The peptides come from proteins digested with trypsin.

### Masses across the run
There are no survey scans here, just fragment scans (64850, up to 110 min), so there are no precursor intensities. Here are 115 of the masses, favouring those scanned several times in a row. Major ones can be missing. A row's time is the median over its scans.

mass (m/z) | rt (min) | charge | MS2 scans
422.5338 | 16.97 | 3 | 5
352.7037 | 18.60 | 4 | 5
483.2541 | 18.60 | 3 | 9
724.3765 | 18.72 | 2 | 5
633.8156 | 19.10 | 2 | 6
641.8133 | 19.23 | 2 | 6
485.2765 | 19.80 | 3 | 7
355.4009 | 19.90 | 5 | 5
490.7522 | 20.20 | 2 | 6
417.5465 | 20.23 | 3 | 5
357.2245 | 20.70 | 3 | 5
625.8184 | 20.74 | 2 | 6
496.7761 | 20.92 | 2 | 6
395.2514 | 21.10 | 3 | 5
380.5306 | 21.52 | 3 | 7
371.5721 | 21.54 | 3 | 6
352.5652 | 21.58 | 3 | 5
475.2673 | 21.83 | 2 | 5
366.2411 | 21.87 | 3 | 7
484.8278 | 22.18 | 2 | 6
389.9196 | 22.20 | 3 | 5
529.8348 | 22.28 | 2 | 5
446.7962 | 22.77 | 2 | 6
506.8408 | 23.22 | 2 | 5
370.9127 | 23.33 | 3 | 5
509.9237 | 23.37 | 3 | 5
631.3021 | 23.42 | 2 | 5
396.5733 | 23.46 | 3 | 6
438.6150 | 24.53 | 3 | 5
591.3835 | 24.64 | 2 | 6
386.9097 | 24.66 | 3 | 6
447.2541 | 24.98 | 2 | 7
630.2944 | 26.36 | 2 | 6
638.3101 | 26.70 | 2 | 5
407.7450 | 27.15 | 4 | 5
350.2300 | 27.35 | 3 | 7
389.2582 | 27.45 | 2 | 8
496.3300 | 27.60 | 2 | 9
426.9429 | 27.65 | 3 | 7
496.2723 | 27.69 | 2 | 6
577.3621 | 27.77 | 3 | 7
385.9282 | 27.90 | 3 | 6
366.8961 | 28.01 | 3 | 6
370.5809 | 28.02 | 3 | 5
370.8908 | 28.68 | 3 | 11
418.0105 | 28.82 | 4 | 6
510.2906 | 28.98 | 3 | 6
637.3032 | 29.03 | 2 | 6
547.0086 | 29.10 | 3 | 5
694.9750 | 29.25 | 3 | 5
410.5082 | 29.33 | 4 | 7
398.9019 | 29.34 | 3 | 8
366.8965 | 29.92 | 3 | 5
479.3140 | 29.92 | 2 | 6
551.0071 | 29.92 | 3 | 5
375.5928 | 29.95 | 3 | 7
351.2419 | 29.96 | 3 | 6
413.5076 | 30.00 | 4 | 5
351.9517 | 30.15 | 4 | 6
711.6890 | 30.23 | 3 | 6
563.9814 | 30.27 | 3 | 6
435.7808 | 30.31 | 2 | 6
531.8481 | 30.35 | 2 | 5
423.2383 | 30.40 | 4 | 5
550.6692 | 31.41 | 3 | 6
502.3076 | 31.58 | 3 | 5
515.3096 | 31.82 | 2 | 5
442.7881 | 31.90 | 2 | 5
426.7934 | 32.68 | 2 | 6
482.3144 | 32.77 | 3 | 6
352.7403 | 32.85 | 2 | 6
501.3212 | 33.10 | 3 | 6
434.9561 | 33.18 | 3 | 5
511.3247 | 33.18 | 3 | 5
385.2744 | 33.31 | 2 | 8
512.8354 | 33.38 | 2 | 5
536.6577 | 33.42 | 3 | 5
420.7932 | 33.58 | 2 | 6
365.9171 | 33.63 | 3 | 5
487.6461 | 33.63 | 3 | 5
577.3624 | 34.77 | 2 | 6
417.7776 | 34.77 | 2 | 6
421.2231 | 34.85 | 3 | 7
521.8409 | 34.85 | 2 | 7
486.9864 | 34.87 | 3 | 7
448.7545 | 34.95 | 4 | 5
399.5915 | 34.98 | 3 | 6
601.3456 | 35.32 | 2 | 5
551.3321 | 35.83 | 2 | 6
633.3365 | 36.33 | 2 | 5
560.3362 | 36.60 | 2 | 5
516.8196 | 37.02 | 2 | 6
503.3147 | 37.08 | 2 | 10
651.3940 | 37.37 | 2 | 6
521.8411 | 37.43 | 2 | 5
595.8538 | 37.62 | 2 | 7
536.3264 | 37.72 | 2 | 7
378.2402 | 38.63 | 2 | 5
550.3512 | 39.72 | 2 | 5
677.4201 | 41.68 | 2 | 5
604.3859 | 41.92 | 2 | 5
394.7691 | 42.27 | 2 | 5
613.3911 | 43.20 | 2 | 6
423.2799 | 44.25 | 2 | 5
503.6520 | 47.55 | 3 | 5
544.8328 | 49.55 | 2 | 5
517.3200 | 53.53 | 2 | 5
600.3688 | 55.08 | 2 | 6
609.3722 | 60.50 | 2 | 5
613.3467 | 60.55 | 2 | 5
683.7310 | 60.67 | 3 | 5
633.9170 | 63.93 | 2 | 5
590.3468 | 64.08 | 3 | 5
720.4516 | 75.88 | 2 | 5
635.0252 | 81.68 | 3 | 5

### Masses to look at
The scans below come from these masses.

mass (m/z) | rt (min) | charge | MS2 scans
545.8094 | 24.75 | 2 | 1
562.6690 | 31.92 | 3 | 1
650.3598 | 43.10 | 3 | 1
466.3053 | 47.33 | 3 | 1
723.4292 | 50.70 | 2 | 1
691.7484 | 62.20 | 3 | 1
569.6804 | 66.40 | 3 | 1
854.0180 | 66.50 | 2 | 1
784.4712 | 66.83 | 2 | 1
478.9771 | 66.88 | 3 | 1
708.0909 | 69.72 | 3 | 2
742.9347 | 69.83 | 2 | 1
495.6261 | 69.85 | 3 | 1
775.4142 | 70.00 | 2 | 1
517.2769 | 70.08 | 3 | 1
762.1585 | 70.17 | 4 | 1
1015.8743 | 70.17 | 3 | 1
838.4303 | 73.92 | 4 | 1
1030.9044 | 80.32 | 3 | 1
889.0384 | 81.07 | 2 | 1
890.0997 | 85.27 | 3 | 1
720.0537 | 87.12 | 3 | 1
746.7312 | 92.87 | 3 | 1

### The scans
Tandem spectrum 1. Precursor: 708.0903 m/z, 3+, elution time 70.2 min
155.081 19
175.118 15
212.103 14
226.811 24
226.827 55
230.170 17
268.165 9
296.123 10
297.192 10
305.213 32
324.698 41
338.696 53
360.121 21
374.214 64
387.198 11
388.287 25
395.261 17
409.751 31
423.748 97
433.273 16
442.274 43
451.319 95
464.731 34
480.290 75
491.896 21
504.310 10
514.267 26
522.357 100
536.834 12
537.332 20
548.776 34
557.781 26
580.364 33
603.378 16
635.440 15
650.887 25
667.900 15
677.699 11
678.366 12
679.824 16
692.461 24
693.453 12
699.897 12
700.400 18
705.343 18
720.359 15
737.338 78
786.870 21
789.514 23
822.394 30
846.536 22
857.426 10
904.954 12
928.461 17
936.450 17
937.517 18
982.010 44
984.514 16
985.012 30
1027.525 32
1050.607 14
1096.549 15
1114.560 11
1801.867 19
What each peak is:
451.32: y1 +K(+304.21)
580.36: y2 +E
693.45: y3 +I
937.52: y5 +DE
1050.61: y6 +L
442.27: b1 +(+304.21)-H
338.70: b3^2 +PH
374.21: b4^2 +A
423.75: b5^2 +V
480.29: b6^2 +L
536.83: b7^2 +L
650.89: b9^2 +LD
305.21: cleaved tag
Proposed peptide: (+304.21)-HPHAVLLLDEIEK(+304.21)
Estimated probability: 99%
Runners-up: none close
Probably co-isolated: (+304.21)-HYDHAVSPM(+15.99)DVALDIGPGLAK(+304.21) [z=4] - y2 522.36, y3 635.44, y4 692.46, b3 720.36, y5 789.51, y6 846.54, b4 857.43, b5 928.46, b6 1027.53, b7 1114.56

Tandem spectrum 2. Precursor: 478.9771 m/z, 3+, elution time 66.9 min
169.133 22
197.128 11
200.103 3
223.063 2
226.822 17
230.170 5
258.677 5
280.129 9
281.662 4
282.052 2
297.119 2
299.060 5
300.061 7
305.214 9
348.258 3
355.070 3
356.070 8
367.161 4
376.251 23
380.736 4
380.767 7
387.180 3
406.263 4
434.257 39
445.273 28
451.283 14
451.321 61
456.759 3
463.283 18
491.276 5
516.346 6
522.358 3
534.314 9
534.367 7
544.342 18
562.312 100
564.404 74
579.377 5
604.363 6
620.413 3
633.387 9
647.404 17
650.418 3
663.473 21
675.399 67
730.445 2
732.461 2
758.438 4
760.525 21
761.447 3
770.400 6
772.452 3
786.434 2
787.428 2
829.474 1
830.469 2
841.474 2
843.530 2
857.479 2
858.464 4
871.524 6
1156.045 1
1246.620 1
What each peak is:
451.32: y1 +K(+304.21)
564.40: y2 +L
663.47: y3 +V
760.53: y4 +P
380.77: y4^2
434.26: b1 +(+304.21)-E
562.31: b2 +Q
675.40: b3 +L
772.45: b4 +P
871.52: b5 +V
406.26: a1
647.40: a3
843.53: a5
169.13: int PV-28
197.13: int PV
305.21: cleaved tag
Proposed peptide: (+304.21)-EQLPVLK(+304.21)
Estimated probability: 98%
Runners-up: none close

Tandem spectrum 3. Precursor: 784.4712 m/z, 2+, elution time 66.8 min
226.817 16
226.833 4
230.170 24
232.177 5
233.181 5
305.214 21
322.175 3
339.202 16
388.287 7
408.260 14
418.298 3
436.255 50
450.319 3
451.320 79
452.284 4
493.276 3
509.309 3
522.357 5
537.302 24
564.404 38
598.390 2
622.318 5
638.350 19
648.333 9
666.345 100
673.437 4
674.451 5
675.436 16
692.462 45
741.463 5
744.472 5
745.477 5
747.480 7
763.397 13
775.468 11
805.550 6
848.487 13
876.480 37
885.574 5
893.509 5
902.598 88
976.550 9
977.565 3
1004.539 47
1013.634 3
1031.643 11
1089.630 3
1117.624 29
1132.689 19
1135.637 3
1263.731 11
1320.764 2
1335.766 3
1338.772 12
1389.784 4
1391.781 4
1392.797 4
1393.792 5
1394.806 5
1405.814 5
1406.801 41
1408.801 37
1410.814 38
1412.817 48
What each peak is:
451.32: y1 +K(+304.21)
564.40: y2 +I
692.46: y3 +Q
805.55: y4 +I
902.60: y5 +P
1031.64: y6 +E
1132.69: y7 +T
436.26: b1 +(+304.21)-M
537.30: b2 +T
666.35: b3 +E
763.40: b4 +P
876.48: b5 +I
1004.54: b6 +Q
1117.62: b7 +I
674.45: y3-18
675.44: y3-17
885.57: y5-17
1013.63: y6-18
648.33: b3-18
408.26: a1
509.31: a2
638.35: a3
848.49: a5
976.55: a6
1089.63: a7
775.47: p-18^2
339.20: int PIQ
452.28: int PIQI
305.21: cleaved tag
Proposed peptide: (+304.21)-MTEPIQIK(+304.21)
Estimated probability: 99%
Runners-up: none close

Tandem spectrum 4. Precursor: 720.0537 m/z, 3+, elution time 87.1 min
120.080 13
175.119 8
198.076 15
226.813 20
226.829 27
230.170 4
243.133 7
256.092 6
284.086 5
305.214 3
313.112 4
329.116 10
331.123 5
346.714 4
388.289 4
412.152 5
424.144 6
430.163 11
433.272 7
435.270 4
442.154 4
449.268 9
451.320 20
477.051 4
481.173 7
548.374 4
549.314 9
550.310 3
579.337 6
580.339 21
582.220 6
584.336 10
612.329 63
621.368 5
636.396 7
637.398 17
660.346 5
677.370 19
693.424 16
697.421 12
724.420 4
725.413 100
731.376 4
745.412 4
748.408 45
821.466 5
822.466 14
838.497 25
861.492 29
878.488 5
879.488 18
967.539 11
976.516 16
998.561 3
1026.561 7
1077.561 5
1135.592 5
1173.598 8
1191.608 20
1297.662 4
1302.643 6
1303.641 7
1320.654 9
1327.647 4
What each peak is:
175.12: y1 +R
435.27: y3 +FL
549.31: y4 +N
677.37: y5 +Q
748.41: y6 +A
861.49: y7 +I
976.52: y8 +D
1077.56: y9 +T
1191.61: y11 +GG
1320.65: y12 +E
449.27: b2 +(+304.21)-SG
612.33: b3 +Y
725.41: b4 +L
838.50: b5 +L
967.54: b6 +E
1297.66: b10
660.35: y5-17
731.38: y6-17
1173.60: y11-18
1302.64: y12-18
584.34: a3
697.42: a4
243.13: int LE
331.12: int GGTD
120.08: Imm-F
305.21: cleaved tag
1303.64: y12-18 iso1
Proposed peptide: (+304.21)-SGYLLEGGTDIAQNFLR
Estimated probability: 99%
Runners-up: none close

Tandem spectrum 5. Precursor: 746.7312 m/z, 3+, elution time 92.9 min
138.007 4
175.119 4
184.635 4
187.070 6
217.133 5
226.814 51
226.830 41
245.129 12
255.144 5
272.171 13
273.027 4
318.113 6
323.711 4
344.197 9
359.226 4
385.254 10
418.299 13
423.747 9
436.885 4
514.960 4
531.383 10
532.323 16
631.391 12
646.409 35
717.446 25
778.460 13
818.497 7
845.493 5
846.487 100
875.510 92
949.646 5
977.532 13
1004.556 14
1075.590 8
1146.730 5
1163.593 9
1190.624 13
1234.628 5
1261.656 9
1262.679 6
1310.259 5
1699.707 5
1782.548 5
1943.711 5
What each peak is:
175.12: y1 +R
272.17: y2 +P
385.25: y3 +L
532.32: y4 +F
631.39: y5 +V
778.46: y6 +F
875.51: y7 +P
1004.56: y8 +E
1075.59: y9 +A
1190.62: y10 +D
1261.66: y11 +A
418.30: b1 +(+304.21)-L
531.38: b2 +L
646.41: b3 +D
717.45: b4 +A
846.49: b5 +E
977.53: b6 +M
1163.59: b8 +AD
1234.63: b9 +A
255.14: y2-17
818.50: a5
187.07: int DA
217.13: int PF-28
245.13: int PF
318.11: int MAD
344.20: int PFV
Proposed peptide: (+304.21)-LLDAEMADAEPFVFLPR
Estimated probability: 99%
Runners-up: none close

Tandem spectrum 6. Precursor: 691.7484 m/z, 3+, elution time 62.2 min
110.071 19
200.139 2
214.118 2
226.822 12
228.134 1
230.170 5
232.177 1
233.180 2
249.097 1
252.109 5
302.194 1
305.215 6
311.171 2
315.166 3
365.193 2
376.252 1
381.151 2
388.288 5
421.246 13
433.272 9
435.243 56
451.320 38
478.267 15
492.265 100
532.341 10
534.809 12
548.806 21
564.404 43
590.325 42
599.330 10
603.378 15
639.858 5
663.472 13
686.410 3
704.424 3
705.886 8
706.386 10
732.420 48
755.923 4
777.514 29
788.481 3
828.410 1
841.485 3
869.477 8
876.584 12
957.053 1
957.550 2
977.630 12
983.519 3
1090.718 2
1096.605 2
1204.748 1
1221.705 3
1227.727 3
What each peak is:
451.32: y1 +K(+304.21)
564.40: y2 +L
663.47: y3 +V
777.51: y4 +N
876.58: y5 +V
977.63: y6 +T
1090.72: y7 +I
1204.75: y8 +N
433.27: b1 +(+304.21)-Q
532.34: b2 +V
603.38: b3 +A
732.42: b4 +E
869.48: b5 +H
435.24: b5^2
983.52: b6 +N
492.27: b6^2
1096.61: b7 +I
548.81: b7^2
599.33: b8^2 +T
705.89: b10^2 +VN
590.33: b8-18^2
639.86: b9-18^2
704.42: a4
841.49: a5
200.14: int NI-28
214.12: int VN
228.13: int NI
252.11: int HN
315.17: int TVN
365.19: int HNI
381.15: int EHN
110.07: Imm-H
305.22: cleaved tag
706.39: b10^2 iso1
Proposed peptide: (+304.21)-QVAEHNITVNVLK(+304.21)
Estimated probability: 99%
Runners-up: none close

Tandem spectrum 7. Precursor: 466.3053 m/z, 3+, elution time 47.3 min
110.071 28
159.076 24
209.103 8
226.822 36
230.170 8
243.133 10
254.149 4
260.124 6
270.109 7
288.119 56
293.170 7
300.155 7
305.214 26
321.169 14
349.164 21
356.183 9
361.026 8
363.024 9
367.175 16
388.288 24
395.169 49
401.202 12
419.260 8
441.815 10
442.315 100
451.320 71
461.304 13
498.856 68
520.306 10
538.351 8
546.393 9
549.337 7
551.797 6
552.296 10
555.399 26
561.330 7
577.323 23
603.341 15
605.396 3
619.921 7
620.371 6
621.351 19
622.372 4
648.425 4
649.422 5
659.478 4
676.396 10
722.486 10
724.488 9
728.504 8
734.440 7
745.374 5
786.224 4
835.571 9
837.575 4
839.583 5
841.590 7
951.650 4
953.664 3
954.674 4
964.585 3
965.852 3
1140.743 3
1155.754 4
What each peak is:
451.32: y1 +K(+304.21)
442.32: y2^2 +K(+304.21)
498.86: y3^2 +L
555.40: y4^2 +L
619.92: y5^2 +E
648.43: y6^2 +G
159.08: b2 +TG
288.12: b3 +E
401.20: b4 +L
270.11: b3-18
260.12: a3
243.13: int EL
300.16: int GEL
546.39: int LK(+304.21)
659.48: int LLK(+304.21)
305.21: cleaved tag
Proposed peptide: TGELLK(+304.21)K(+304.21)
Estimated probability: 50%
Runners-up: TGEILK(+304.21)K(+304.21), 50%
These differ only by I and L, which have the same mass.

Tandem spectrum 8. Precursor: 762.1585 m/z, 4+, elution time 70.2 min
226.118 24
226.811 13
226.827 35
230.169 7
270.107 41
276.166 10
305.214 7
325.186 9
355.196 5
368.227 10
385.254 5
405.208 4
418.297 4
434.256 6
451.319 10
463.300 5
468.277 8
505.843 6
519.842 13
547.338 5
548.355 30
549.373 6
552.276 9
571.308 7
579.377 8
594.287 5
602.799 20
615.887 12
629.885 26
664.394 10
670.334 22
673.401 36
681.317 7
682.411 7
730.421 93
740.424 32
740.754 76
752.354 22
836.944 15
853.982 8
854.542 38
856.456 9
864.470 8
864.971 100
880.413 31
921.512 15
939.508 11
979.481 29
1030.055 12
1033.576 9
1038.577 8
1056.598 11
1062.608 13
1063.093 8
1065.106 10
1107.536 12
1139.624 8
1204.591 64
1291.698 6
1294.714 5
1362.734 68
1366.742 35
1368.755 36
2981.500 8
What each peak is:
276.17: y2 +TR
405.21: y3 +E
552.28: y4 +F
681.32: y5 +E
752.35: y6 +A
880.41: y7 +Q
979.48: y8 +V
1107.54: y9 +Q
1204.59: y10 +P
602.80: y10^2
463.30: b3^2 +(+304.21)-K(+304.21)TS
519.84: b4^2 +L
548.36: b5^2 +G
629.89: b6^2 +Y
673.40: b7^2 +S
730.42: b8^2 +N
864.97: b11^2 +PGD
921.51: b12^2 +L
594.29: y10-17^2
664.39: b7-18^2
856.46: b11-17^2
226.12: int PQ
270.11: int PGD
325.19: int PQV
305.21: cleaved tag
Proposed peptide: (+304.21)-K(+304.21)TSLGYSNPGDLPQVQAEFETR
Estimated probability: 99%
Runners-up: none close
Probably co-isolated: (+304.21)-YSDVGLVTPLR [z=2] - y3 385.25, b3 670.33, y8 854.54, b6 939.51, b7 1038.58, y10 1056.60, b8 1139.62

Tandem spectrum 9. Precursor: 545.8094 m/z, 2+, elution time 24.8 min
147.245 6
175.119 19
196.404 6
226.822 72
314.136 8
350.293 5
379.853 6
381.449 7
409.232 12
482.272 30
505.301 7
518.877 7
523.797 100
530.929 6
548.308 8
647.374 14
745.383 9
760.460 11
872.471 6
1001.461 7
What each peak is: no assignments
Proposed peptide: unassigned

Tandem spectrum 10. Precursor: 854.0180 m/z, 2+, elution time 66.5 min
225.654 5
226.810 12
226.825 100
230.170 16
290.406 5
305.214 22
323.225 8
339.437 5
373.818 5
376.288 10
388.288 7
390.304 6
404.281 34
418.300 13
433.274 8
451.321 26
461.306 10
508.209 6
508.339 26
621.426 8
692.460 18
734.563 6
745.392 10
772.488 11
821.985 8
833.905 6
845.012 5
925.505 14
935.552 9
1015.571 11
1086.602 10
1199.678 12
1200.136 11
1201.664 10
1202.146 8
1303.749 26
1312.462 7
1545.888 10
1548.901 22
What each peak is:
451.32: y1 +K(+304.21)
508.34: y2 +G
621.43: y3 +I
692.46: y4 +A
935.55: y7 +GAD
1303.75: y11
404.28: b1 +(+304.21)-V
461.31: b2 +G
772.49: b5 +PTL
1015.57: b8 +GAD
1086.60: b9 +A
1199.68: b10 +I
376.29: a1
845.01: p-18^2
305.21: cleaved tag
Proposed peptide: (+304.21)-VGPTLGADAIGK(+304.21)
Estimated probability: 99%
Runners-up: none close

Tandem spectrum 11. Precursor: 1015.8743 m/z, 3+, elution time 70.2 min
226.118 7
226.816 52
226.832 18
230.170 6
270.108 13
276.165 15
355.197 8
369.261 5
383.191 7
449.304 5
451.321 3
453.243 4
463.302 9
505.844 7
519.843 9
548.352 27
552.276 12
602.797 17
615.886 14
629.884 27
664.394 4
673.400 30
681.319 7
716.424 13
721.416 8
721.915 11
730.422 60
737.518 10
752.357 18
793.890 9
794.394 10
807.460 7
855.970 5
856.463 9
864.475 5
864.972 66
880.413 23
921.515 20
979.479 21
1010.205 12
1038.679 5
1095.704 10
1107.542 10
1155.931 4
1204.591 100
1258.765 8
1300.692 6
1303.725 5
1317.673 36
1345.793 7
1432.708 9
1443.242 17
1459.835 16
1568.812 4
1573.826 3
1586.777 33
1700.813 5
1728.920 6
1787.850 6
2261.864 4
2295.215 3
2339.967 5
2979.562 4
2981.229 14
Same neutral mass as scan 8, in a different charge state and at about the same time. The peaks in common include scan 8's y4, y5, y6, y7, y8, y9, y10 and y10^2.
What each peak is:
276.17: y2 +TR
552.28: y4 +FE
681.32: y5 +E
752.36: y6 +A
880.41: y7 +Q
979.48: y8 +V
1107.54: y9 +Q
1204.59: y10 +P
602.80: y10^2
1317.67: y11 +L
1432.71: y12 +D
1586.78: y14 +PG
793.89: y14^2
1700.81: y15 +N
1787.85: y16 +S
737.52: b1 +(+304.21)-K(+304.21)
369.26: b1^2
463.30: b3^2 +TS
1038.68: b4 +L
519.84: b4^2
1095.70: b5 +G
548.35: b5^2
1258.77: b6 +Y
629.88: b6^2
1345.79: b7 +S
673.40: b7^2
1459.84: b8 +N
730.42: b8^2
807.46: b10^2 +PG
1728.92: b11 +D
864.97: b11^2
921.52: b12^2 +L
664.39: b7-18^2
721.42: b8-18^2
721.92: b8-17^2
855.97: b11-18^2
856.46: b11-17^2
1010.21: p-17^3
226.12: int PQ
270.11: int PGD
383.19: int PGDL
453.24: int PQVQ
794.39: y14^2 iso1
Proposed peptide: (+304.21)-K(+304.21)TSLGYSNPGDLPQVQAEFETR
Estimated probability: 99%
Runners-up: none close

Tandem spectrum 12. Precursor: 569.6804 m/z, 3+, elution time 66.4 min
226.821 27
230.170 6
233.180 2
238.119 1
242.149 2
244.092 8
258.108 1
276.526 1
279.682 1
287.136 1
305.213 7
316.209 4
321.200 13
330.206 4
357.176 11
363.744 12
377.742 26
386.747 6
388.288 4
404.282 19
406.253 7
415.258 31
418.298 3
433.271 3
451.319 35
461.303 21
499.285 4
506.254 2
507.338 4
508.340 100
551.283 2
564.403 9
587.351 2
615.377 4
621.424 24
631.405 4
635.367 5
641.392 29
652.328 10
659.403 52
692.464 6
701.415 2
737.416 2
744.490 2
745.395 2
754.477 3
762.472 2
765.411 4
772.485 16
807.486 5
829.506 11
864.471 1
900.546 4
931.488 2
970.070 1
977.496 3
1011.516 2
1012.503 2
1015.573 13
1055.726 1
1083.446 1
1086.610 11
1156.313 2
The same neutral mass as scan 10, at another charge and at about the same time. The peaks in common include that scan's b2, b5, b8, b9, y1, y2, y3 and y4.
What each peak is:
451.32: y1 +K(+304.21)
508.34: y2 +G
621.42: y3 +I
692.46: y4 +A
807.49: y5 +D
404.28: b1 +(+304.21)-V
461.30: b2 +G
659.40: b4 +PT
772.49: b5 +L
829.51: b6 +G
900.55: b7 +A
1015.57: b8 +D
1086.61: b9 +A
641.39: b4-18
754.48: b5-18
631.41: a4
744.49: a5
242.15: int LGA
244.09: int GAD
258.11: int ADA
357.18: int LGAD
305.21: cleaved tag
Proposed peptide: (+304.21)-VGPTLGADAIGK(+304.21)
Estimated probability: 99%
Runners-up: none close

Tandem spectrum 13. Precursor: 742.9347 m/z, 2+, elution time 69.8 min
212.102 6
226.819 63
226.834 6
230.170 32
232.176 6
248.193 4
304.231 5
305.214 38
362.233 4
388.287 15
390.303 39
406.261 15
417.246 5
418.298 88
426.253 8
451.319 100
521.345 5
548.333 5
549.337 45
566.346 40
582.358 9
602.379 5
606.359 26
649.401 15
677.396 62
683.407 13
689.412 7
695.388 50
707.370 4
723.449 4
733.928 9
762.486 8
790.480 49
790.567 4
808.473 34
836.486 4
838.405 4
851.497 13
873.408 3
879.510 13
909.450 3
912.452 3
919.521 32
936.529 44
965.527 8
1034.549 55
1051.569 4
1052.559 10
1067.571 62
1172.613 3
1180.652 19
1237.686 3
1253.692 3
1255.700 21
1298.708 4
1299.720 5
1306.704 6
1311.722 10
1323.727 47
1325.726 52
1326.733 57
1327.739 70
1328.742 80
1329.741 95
What each peak is:
451.32: y1 +K(+304.21)
566.35: y2 +D
695.39: y3 +E
808.47: y4 +I
879.51: y5 +A
936.53: y6 +G
1067.57: y7 +M
418.30: b1 +(+304.21)-L
549.34: b2 +M
606.36: b3 +G
677.40: b4 +A
790.48: b5 +I
919.52: b6 +E
1034.55: b7 +D
548.33: y2-18
390.30: a1
521.35: a2
649.40: a4
762.49: a5
733.93: p-18^2
305.21: cleaved tag
Proposed peptide: (+304.21)-LMGAIEDK(+304.21)
Estimated probability: 99%
Runners-up: none close
Probably co-isolated: (+304.21)-TPVSFEPTPNPATMK(+304.21) [z=3] - y2 582.36, b3 602.38, y3 683.41, b4 689.41, b5 836.49, y5 851.50, b6 965.53

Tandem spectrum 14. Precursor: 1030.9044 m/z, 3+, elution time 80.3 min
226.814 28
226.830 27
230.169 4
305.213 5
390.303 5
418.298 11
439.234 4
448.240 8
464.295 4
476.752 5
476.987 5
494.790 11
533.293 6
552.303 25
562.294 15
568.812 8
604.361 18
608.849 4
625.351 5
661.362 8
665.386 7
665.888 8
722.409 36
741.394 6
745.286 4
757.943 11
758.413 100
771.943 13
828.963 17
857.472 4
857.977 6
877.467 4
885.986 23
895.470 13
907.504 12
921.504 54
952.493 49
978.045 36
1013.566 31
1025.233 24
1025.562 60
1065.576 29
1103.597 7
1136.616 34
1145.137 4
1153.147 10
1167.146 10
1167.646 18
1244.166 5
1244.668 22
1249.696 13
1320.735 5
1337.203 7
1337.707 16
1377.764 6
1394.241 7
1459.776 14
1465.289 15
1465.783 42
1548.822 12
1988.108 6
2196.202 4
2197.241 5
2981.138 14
What each peak is:
562.29: y6
661.36: y7 +V
758.41: y8 +P
895.47: y9 +H
448.24: y9^2
952.49: y10 +G
476.75: y10^2
1065.58: y11 +L
533.29: y11^2
1136.62: y12 +A
568.81: y12^2
1249.70: y13 +I
625.35: y13^2
1320.74: y14 +A
1377.76: y15 +G
1548.82: y17 +NG
1988.11: y21
1244.17: y25^2
1337.20: y27^2 +GE
418.30: b1 +(+304.21)-I
604.36: b3 +GE
494.79: b6^2 +IRD
1103.60: b7 +D
552.30: b7^2
608.85: b8^2 +I
665.39: b9^2 +L
722.41: b10^2 +N
771.94: b11^2 +V
828.96: b12^2 +N
857.47: b13^2 +G
885.99: b14^2 +G
921.50: b15^2 +A
978.05: b16^2 +I
1013.57: b17^2 +A
1167.15: b20^2 +LGH
741.39: y8-17
877.47: y9-18
439.23: y9-18^2
390.30: a1
1025.23: p-17^3
305.21: cleaved tag
665.89: b9^2 iso1
857.98: b13^2 iso1
1025.56: p-17^3 iso1
1167.65: b20^2 iso1
1337.71: y27^2 iso1
Proposed peptide: (+304.21)-IGEIRDDILNVNGGAIALGHPVGATGTR
Estimated probability: 99%
Runners-up: none close

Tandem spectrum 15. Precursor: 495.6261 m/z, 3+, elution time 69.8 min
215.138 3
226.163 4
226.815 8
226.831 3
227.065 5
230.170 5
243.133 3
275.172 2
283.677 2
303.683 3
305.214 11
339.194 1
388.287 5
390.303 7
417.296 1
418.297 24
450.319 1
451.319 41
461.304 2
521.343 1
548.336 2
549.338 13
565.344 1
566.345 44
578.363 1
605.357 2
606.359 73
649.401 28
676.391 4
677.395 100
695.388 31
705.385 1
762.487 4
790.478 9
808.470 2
The same neutral mass as scan 13, in a different charge state and at about the same time. The peaks in common include that scan's b2, b3, b4, b5, y1, y2, y3 and y4.
What each peak is:
451.32: y1 +K(+304.21)
226.16: y1^2
566.35: y2 +D
283.68: y2^2
695.39: y3 +E
808.47: y4 +I
418.30: b1 +(+304.21)-L
549.34: b2 +M
606.36: b3 +G
677.40: b4 +A
790.48: b5 +I
548.34: y2-18
339.19: y3-18^2
390.30: a1
521.34: a2
578.36: a3
649.40: a4
762.49: a5
215.14: int IE-28
243.13: int IE
305.21: cleaved tag
Proposed peptide: (+304.21)-LMGAIEDK(+304.21)
Estimated probability: 99%
Runners-up: none close

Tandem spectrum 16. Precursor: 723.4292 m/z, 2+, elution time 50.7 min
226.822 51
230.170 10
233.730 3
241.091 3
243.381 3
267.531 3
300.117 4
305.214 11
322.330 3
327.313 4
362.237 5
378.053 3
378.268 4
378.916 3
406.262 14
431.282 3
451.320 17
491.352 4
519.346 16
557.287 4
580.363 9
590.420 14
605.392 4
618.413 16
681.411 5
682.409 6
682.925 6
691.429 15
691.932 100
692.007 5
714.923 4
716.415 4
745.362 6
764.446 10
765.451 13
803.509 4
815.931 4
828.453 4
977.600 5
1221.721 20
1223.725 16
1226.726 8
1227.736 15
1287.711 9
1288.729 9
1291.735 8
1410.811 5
What each peak is:
451.32: y1 +K(+304.21)
580.36: y2 +E
681.41: y3 +T
828.45: y4 +M(+15.99)
406.26: b1 +(+304.21)-T
519.35: b2 +L
618.41: b3 +V
765.45: b4 +M(+15.99)
764.45: y4-64
378.27: a1
491.35: a2
590.42: a3
691.43: p-64^2
714.92: p-17^2
305.21: cleaved tag
Proposed peptide: (+304.21)-TLVM(+15.99)TEK(+304.21)
Estimated probability: 99%
Runners-up: none close

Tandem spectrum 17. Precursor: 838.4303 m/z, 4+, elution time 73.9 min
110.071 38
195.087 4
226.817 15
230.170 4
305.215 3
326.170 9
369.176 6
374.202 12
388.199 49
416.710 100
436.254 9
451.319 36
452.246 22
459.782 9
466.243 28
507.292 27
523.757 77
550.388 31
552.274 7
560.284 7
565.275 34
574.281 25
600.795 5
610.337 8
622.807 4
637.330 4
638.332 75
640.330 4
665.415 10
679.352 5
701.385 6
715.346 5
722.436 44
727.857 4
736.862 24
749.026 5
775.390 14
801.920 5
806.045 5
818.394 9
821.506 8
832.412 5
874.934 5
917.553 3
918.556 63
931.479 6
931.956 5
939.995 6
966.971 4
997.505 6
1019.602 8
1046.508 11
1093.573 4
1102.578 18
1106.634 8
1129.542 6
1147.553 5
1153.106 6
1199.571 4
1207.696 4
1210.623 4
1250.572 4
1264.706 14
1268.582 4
What each peak is:
451.32: y1 +K(+304.21)
550.39: y2 +V
665.42: y3 +D
722.44: y4 +G
821.51: y5 +V
918.56: y6 +P
459.78: y6^2
1019.60: y7 +T
1106.63: y8 +S
1264.71: y10 +GT
701.39: y11^2 +H
801.92: y13^2 +NS
940.00: y15^2 +YL
997.51: y16^2 +D
1102.58: y18^2 +PI
1153.11: y19^2 +T
1210.62: y20^2 +D
436.25: b1 +(+304.21)-M
507.29: b2 +A
638.33: b3 +M
775.39: b4 +H
388.20: b4^2
832.41: b5 +G
416.71: b5^2
931.48: b6 +V
466.24: b6^2
1046.51: b7 +D
523.76: b7^2
1147.55: b8 +T
574.28: b8^2
622.81: b9^2 +P
679.35: b10^2 +I
736.86: b11^2 +D
818.39: b12^2 +Y
874.93: b13^2 +L
931.96: b14^2 +N
715.35: b17^3 +SHG
749.03: b18^3 +T
1093.57: y18-18^2
1129.54: b8-18
565.28: b8-18^2
727.86: b11-18^2
610.34: a3
195.09: int HG
326.17: int PID
369.18: int PVGD
110.07: Imm-H
305.22: cleaved tag
Proposed peptide: (+304.21)-MAMHGVDTPIDYLNSHGTSTPVGDVK(+304.21)
Estimated probability: 99%
Runners-up: none close

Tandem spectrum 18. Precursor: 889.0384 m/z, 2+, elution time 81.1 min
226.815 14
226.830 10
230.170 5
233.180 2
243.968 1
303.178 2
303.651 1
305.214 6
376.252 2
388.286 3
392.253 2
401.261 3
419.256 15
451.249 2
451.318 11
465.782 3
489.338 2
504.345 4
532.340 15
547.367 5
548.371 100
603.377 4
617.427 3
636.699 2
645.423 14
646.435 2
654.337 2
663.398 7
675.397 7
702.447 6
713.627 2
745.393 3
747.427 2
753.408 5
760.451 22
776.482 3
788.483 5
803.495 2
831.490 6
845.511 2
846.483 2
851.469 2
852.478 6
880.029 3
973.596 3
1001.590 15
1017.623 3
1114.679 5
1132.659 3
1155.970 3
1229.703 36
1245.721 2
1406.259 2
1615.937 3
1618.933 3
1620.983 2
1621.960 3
What each peak is:
451.32: y1 +K(+304.21)
548.37: y2 +P
663.40: y3 +D
776.48: y4 +L
1017.62: y7 +AGI
1132.66: y8 +D
419.26: b1 +(+304.21)-N
532.34: b2 +L
645.42: b3 +I
760.45: b4 +D
831.49: b5 +A
1001.59: b7 +GI
1114.68: b8 +L
1229.70: b9 +D
504.35: a2
617.43: a3
803.50: a5
973.60: a7
880.03: p-18^2
305.21: cleaved tag
Proposed peptide: (+304.21)-NLIDAGILDPK(+304.21)
Estimated probability: 99%
Runners-up: none close

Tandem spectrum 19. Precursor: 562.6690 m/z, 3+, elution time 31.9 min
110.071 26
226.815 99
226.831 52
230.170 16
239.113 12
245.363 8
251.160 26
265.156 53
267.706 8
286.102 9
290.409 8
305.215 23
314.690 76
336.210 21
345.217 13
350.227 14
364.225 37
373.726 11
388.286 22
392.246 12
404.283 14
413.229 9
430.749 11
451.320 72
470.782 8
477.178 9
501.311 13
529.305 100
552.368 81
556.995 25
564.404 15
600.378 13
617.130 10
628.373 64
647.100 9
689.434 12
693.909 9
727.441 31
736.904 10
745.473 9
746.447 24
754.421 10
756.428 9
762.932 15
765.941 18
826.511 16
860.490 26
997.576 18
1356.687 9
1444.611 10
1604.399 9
What each peak is:
451.32: y1 +K(+304.21)
552.37: y2 +T
345.22: y3^2 +H
746.45: y4 +G
373.73: y4^2
860.49: y5 +N
430.75: y5^2
392.25: b1 +(+304.21)-S
529.31: b2 +H
265.16: b2^2
628.37: b3 +V
314.69: b3^2
727.44: b4 +V
364.23: b4^2
826.51: b5 +V
470.78: b6^2 +N
997.58: b7 +G
336.21: y3-18^2
501.31: a2
600.38: a3
557.00: p-17^3
239.11: int HT
110.07: Imm-H
305.22: cleaved tag
Proposed peptide: (+304.21)-SHVVVNGHTK(+304.21)
Estimated probability: 99%
Runners-up: none close

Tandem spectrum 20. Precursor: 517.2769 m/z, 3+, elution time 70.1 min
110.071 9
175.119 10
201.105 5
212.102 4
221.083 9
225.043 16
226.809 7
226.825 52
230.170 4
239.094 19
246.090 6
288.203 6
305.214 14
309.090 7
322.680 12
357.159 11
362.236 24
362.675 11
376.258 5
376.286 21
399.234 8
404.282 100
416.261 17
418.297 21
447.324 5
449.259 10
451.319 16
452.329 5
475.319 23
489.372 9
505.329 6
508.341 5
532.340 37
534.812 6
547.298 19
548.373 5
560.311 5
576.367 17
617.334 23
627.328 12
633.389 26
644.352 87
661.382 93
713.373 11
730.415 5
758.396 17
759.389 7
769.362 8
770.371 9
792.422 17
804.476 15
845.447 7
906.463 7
What each peak is:
175.12: y1 +R
288.20: y2 +L
416.26: y3 +Q
547.30: y4 +M
644.35: y5 +P
322.68: y5^2
758.40: y6 +N
362.24: b1 +(+304.21)-G
475.32: b2 +L
532.34: b3 +G
661.38: b4 +E
792.42: b5 +M
906.46: b6 +N
399.23: y3-17
627.33: y5-17
447.32: a2
633.39: a4
212.10: int NP
246.09: int MN
357.16: int PMQ
305.21: cleaved tag
Proposed peptide: (+304.21)-GLGEMNPMQLR
Estimated probability: 99%
Runners-up: none close

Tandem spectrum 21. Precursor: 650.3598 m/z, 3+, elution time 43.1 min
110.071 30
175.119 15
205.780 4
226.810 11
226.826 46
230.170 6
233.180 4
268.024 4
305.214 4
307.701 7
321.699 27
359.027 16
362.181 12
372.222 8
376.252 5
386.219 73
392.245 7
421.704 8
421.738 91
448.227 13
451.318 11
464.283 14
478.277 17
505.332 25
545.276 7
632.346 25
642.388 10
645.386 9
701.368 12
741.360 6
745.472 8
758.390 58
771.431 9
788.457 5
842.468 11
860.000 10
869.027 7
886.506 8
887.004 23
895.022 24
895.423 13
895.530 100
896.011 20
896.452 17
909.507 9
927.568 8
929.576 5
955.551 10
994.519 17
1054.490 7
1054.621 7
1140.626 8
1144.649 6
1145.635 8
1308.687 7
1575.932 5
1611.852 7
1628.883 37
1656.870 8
What each peak is:
175.12: y1 +R
545.28: y5
701.37: y7 +GV
758.39: y8 +G
448.23: y9^2 +H
994.52: y10 +V
392.25: b1 +(+304.21)-S
505.33: b2 +L
642.39: b3 +H
321.70: b3^2
771.43: b4 +E
386.22: b4^2
842.47: b5 +A
421.74: b5^2
955.55: b6 +L
478.28: b6^2
1054.62: b7 +V
741.36: y8-17
110.07: Imm-H
305.21: cleaved tag
Proposed peptide: (+304.21)-SLHEALVHGGVANNAR
Estimated probability: 99%
Runners-up: none close

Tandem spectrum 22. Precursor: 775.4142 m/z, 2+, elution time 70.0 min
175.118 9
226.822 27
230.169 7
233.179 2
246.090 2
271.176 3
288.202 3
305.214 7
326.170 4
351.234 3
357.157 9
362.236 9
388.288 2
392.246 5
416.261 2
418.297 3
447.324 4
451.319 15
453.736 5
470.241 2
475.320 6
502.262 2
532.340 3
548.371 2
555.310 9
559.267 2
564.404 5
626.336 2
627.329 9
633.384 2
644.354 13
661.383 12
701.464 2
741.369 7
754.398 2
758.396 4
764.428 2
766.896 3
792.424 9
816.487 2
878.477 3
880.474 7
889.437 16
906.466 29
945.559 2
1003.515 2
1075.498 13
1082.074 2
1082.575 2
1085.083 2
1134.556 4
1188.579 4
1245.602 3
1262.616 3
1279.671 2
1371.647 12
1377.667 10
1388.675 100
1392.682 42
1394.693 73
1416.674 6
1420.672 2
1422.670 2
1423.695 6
Same neutral mass as scan 20, in a different charge state and at about the same time. Recurring here: that scan's b4, b5, b6, y1, y2, y3, y5 and y6.
What each peak is:
175.12: y1 +R
288.20: y2 +L
416.26: y3 +Q
644.35: y5 +PM
758.40: y6 +N
889.44: y7 +M
1075.50: y9 +GE
1188.58: y10 +L
362.24: b1 +(+304.21)-G
475.32: b2 +L
532.34: b3 +G
661.38: b4 +E
792.42: b5 +M
906.47: b6 +N
1003.52: b7 +P
1134.56: b8 +M
1262.62: b9 +Q
271.18: y2-17
627.33: y5-17
741.37: y6-17
447.32: a2
633.38: a4
764.43: a5
766.90: p-17^2
357.16: int PMQ
470.24: int PMQL
305.21: cleaved tag
Proposed peptide: (+304.21)-GLGEMNPMQLR
Estimated probability: 99%
Runners-up: none close

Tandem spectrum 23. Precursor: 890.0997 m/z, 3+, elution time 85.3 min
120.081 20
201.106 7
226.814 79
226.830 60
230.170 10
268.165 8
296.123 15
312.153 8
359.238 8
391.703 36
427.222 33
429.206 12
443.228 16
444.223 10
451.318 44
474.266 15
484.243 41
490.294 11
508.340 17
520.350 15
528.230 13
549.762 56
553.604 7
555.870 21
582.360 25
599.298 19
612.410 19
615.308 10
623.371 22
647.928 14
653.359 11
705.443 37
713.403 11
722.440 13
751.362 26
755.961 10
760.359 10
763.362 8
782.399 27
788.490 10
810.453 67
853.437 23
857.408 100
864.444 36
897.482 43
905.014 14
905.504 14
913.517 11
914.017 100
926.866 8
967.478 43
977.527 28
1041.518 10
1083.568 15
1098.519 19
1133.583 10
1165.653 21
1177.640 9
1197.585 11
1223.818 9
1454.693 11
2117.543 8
What each peak is:
451.32: y1 +K(+304.21)
582.36: y2 +M
713.40: y3 +M
810.45: y4 +P
897.48: y5 +S
1083.57: y6 +W
490.29: b3 +(+304.21)-GGA
653.36: b4 +Y
782.40: b5 +E
853.44: b6 +A
967.48: b7 +N
1098.52: b8 +M
1197.59: b9 +V
1454.69: b12 +AEG
599.30: y7-17^2
Proposed peptide: (+304.21)-GGAYEANMVAEGMWSPMMK(+304.21)
Estimated probability: 99%
Runners-up: none close

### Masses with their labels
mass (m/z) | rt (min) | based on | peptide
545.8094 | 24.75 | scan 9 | unlabelled
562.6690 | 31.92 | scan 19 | (+304.21)-SHVVVNGHTK(+304.21)
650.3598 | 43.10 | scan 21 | (+304.21)-SLHEALVHGGVANNAR
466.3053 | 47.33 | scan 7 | TGELLK(+304.21)K(+304.21) (I or L uncertain)
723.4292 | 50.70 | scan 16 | (+304.21)-TLVM(+15.99)TEK(+304.21)
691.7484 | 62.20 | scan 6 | (+304.21)-QVAEHNITVNVLK(+304.21)
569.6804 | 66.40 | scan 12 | (+304.21)-VGPTLGADAIGK(+304.21)
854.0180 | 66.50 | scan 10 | (+304.21)-VGPTLGADAIGK(+304.21)
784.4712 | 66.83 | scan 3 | (+304.21)-MTEPIQIK(+304.21)
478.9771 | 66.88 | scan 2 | (+304.21)-EQLPVLK(+304.21)
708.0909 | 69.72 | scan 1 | (+304.21)-HPHAVLLLDEIEK(+304.21)
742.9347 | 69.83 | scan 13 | (+304.21)-LMGAIEDK(+304.21)
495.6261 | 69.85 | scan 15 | (+304.21)-LMGAIEDK(+304.21)
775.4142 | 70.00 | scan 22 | (+304.21)-GLGEMNPMQLR
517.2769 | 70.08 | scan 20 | (+304.21)-GLGEMNPMQLR
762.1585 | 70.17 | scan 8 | (+304.21)-K(+304.21)TSLGYSNPGDLPQVQAEFETR
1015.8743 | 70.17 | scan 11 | (+304.21)-K(+304.21)TSLGYSNPGDLPQVQAEFETR
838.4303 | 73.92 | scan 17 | (+304.21)-MAMHGVDTPIDYLNSHGTSTPVGDVK(+304.21)
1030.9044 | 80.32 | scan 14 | (+304.21)-IGEIRDDILNVNGGAIALGHPVGATGTR
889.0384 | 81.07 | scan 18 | (+304.21)-NLIDAGILDPK(+304.21)
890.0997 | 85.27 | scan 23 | (+304.21)-GGAYEANMVAEGMWSPMMK(+304.21)
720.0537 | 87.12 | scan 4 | (+304.21)-SGYLLEGGTDIAQNFLR
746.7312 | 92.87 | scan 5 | (+304.21)-LLDAEMADAEPFVFLPR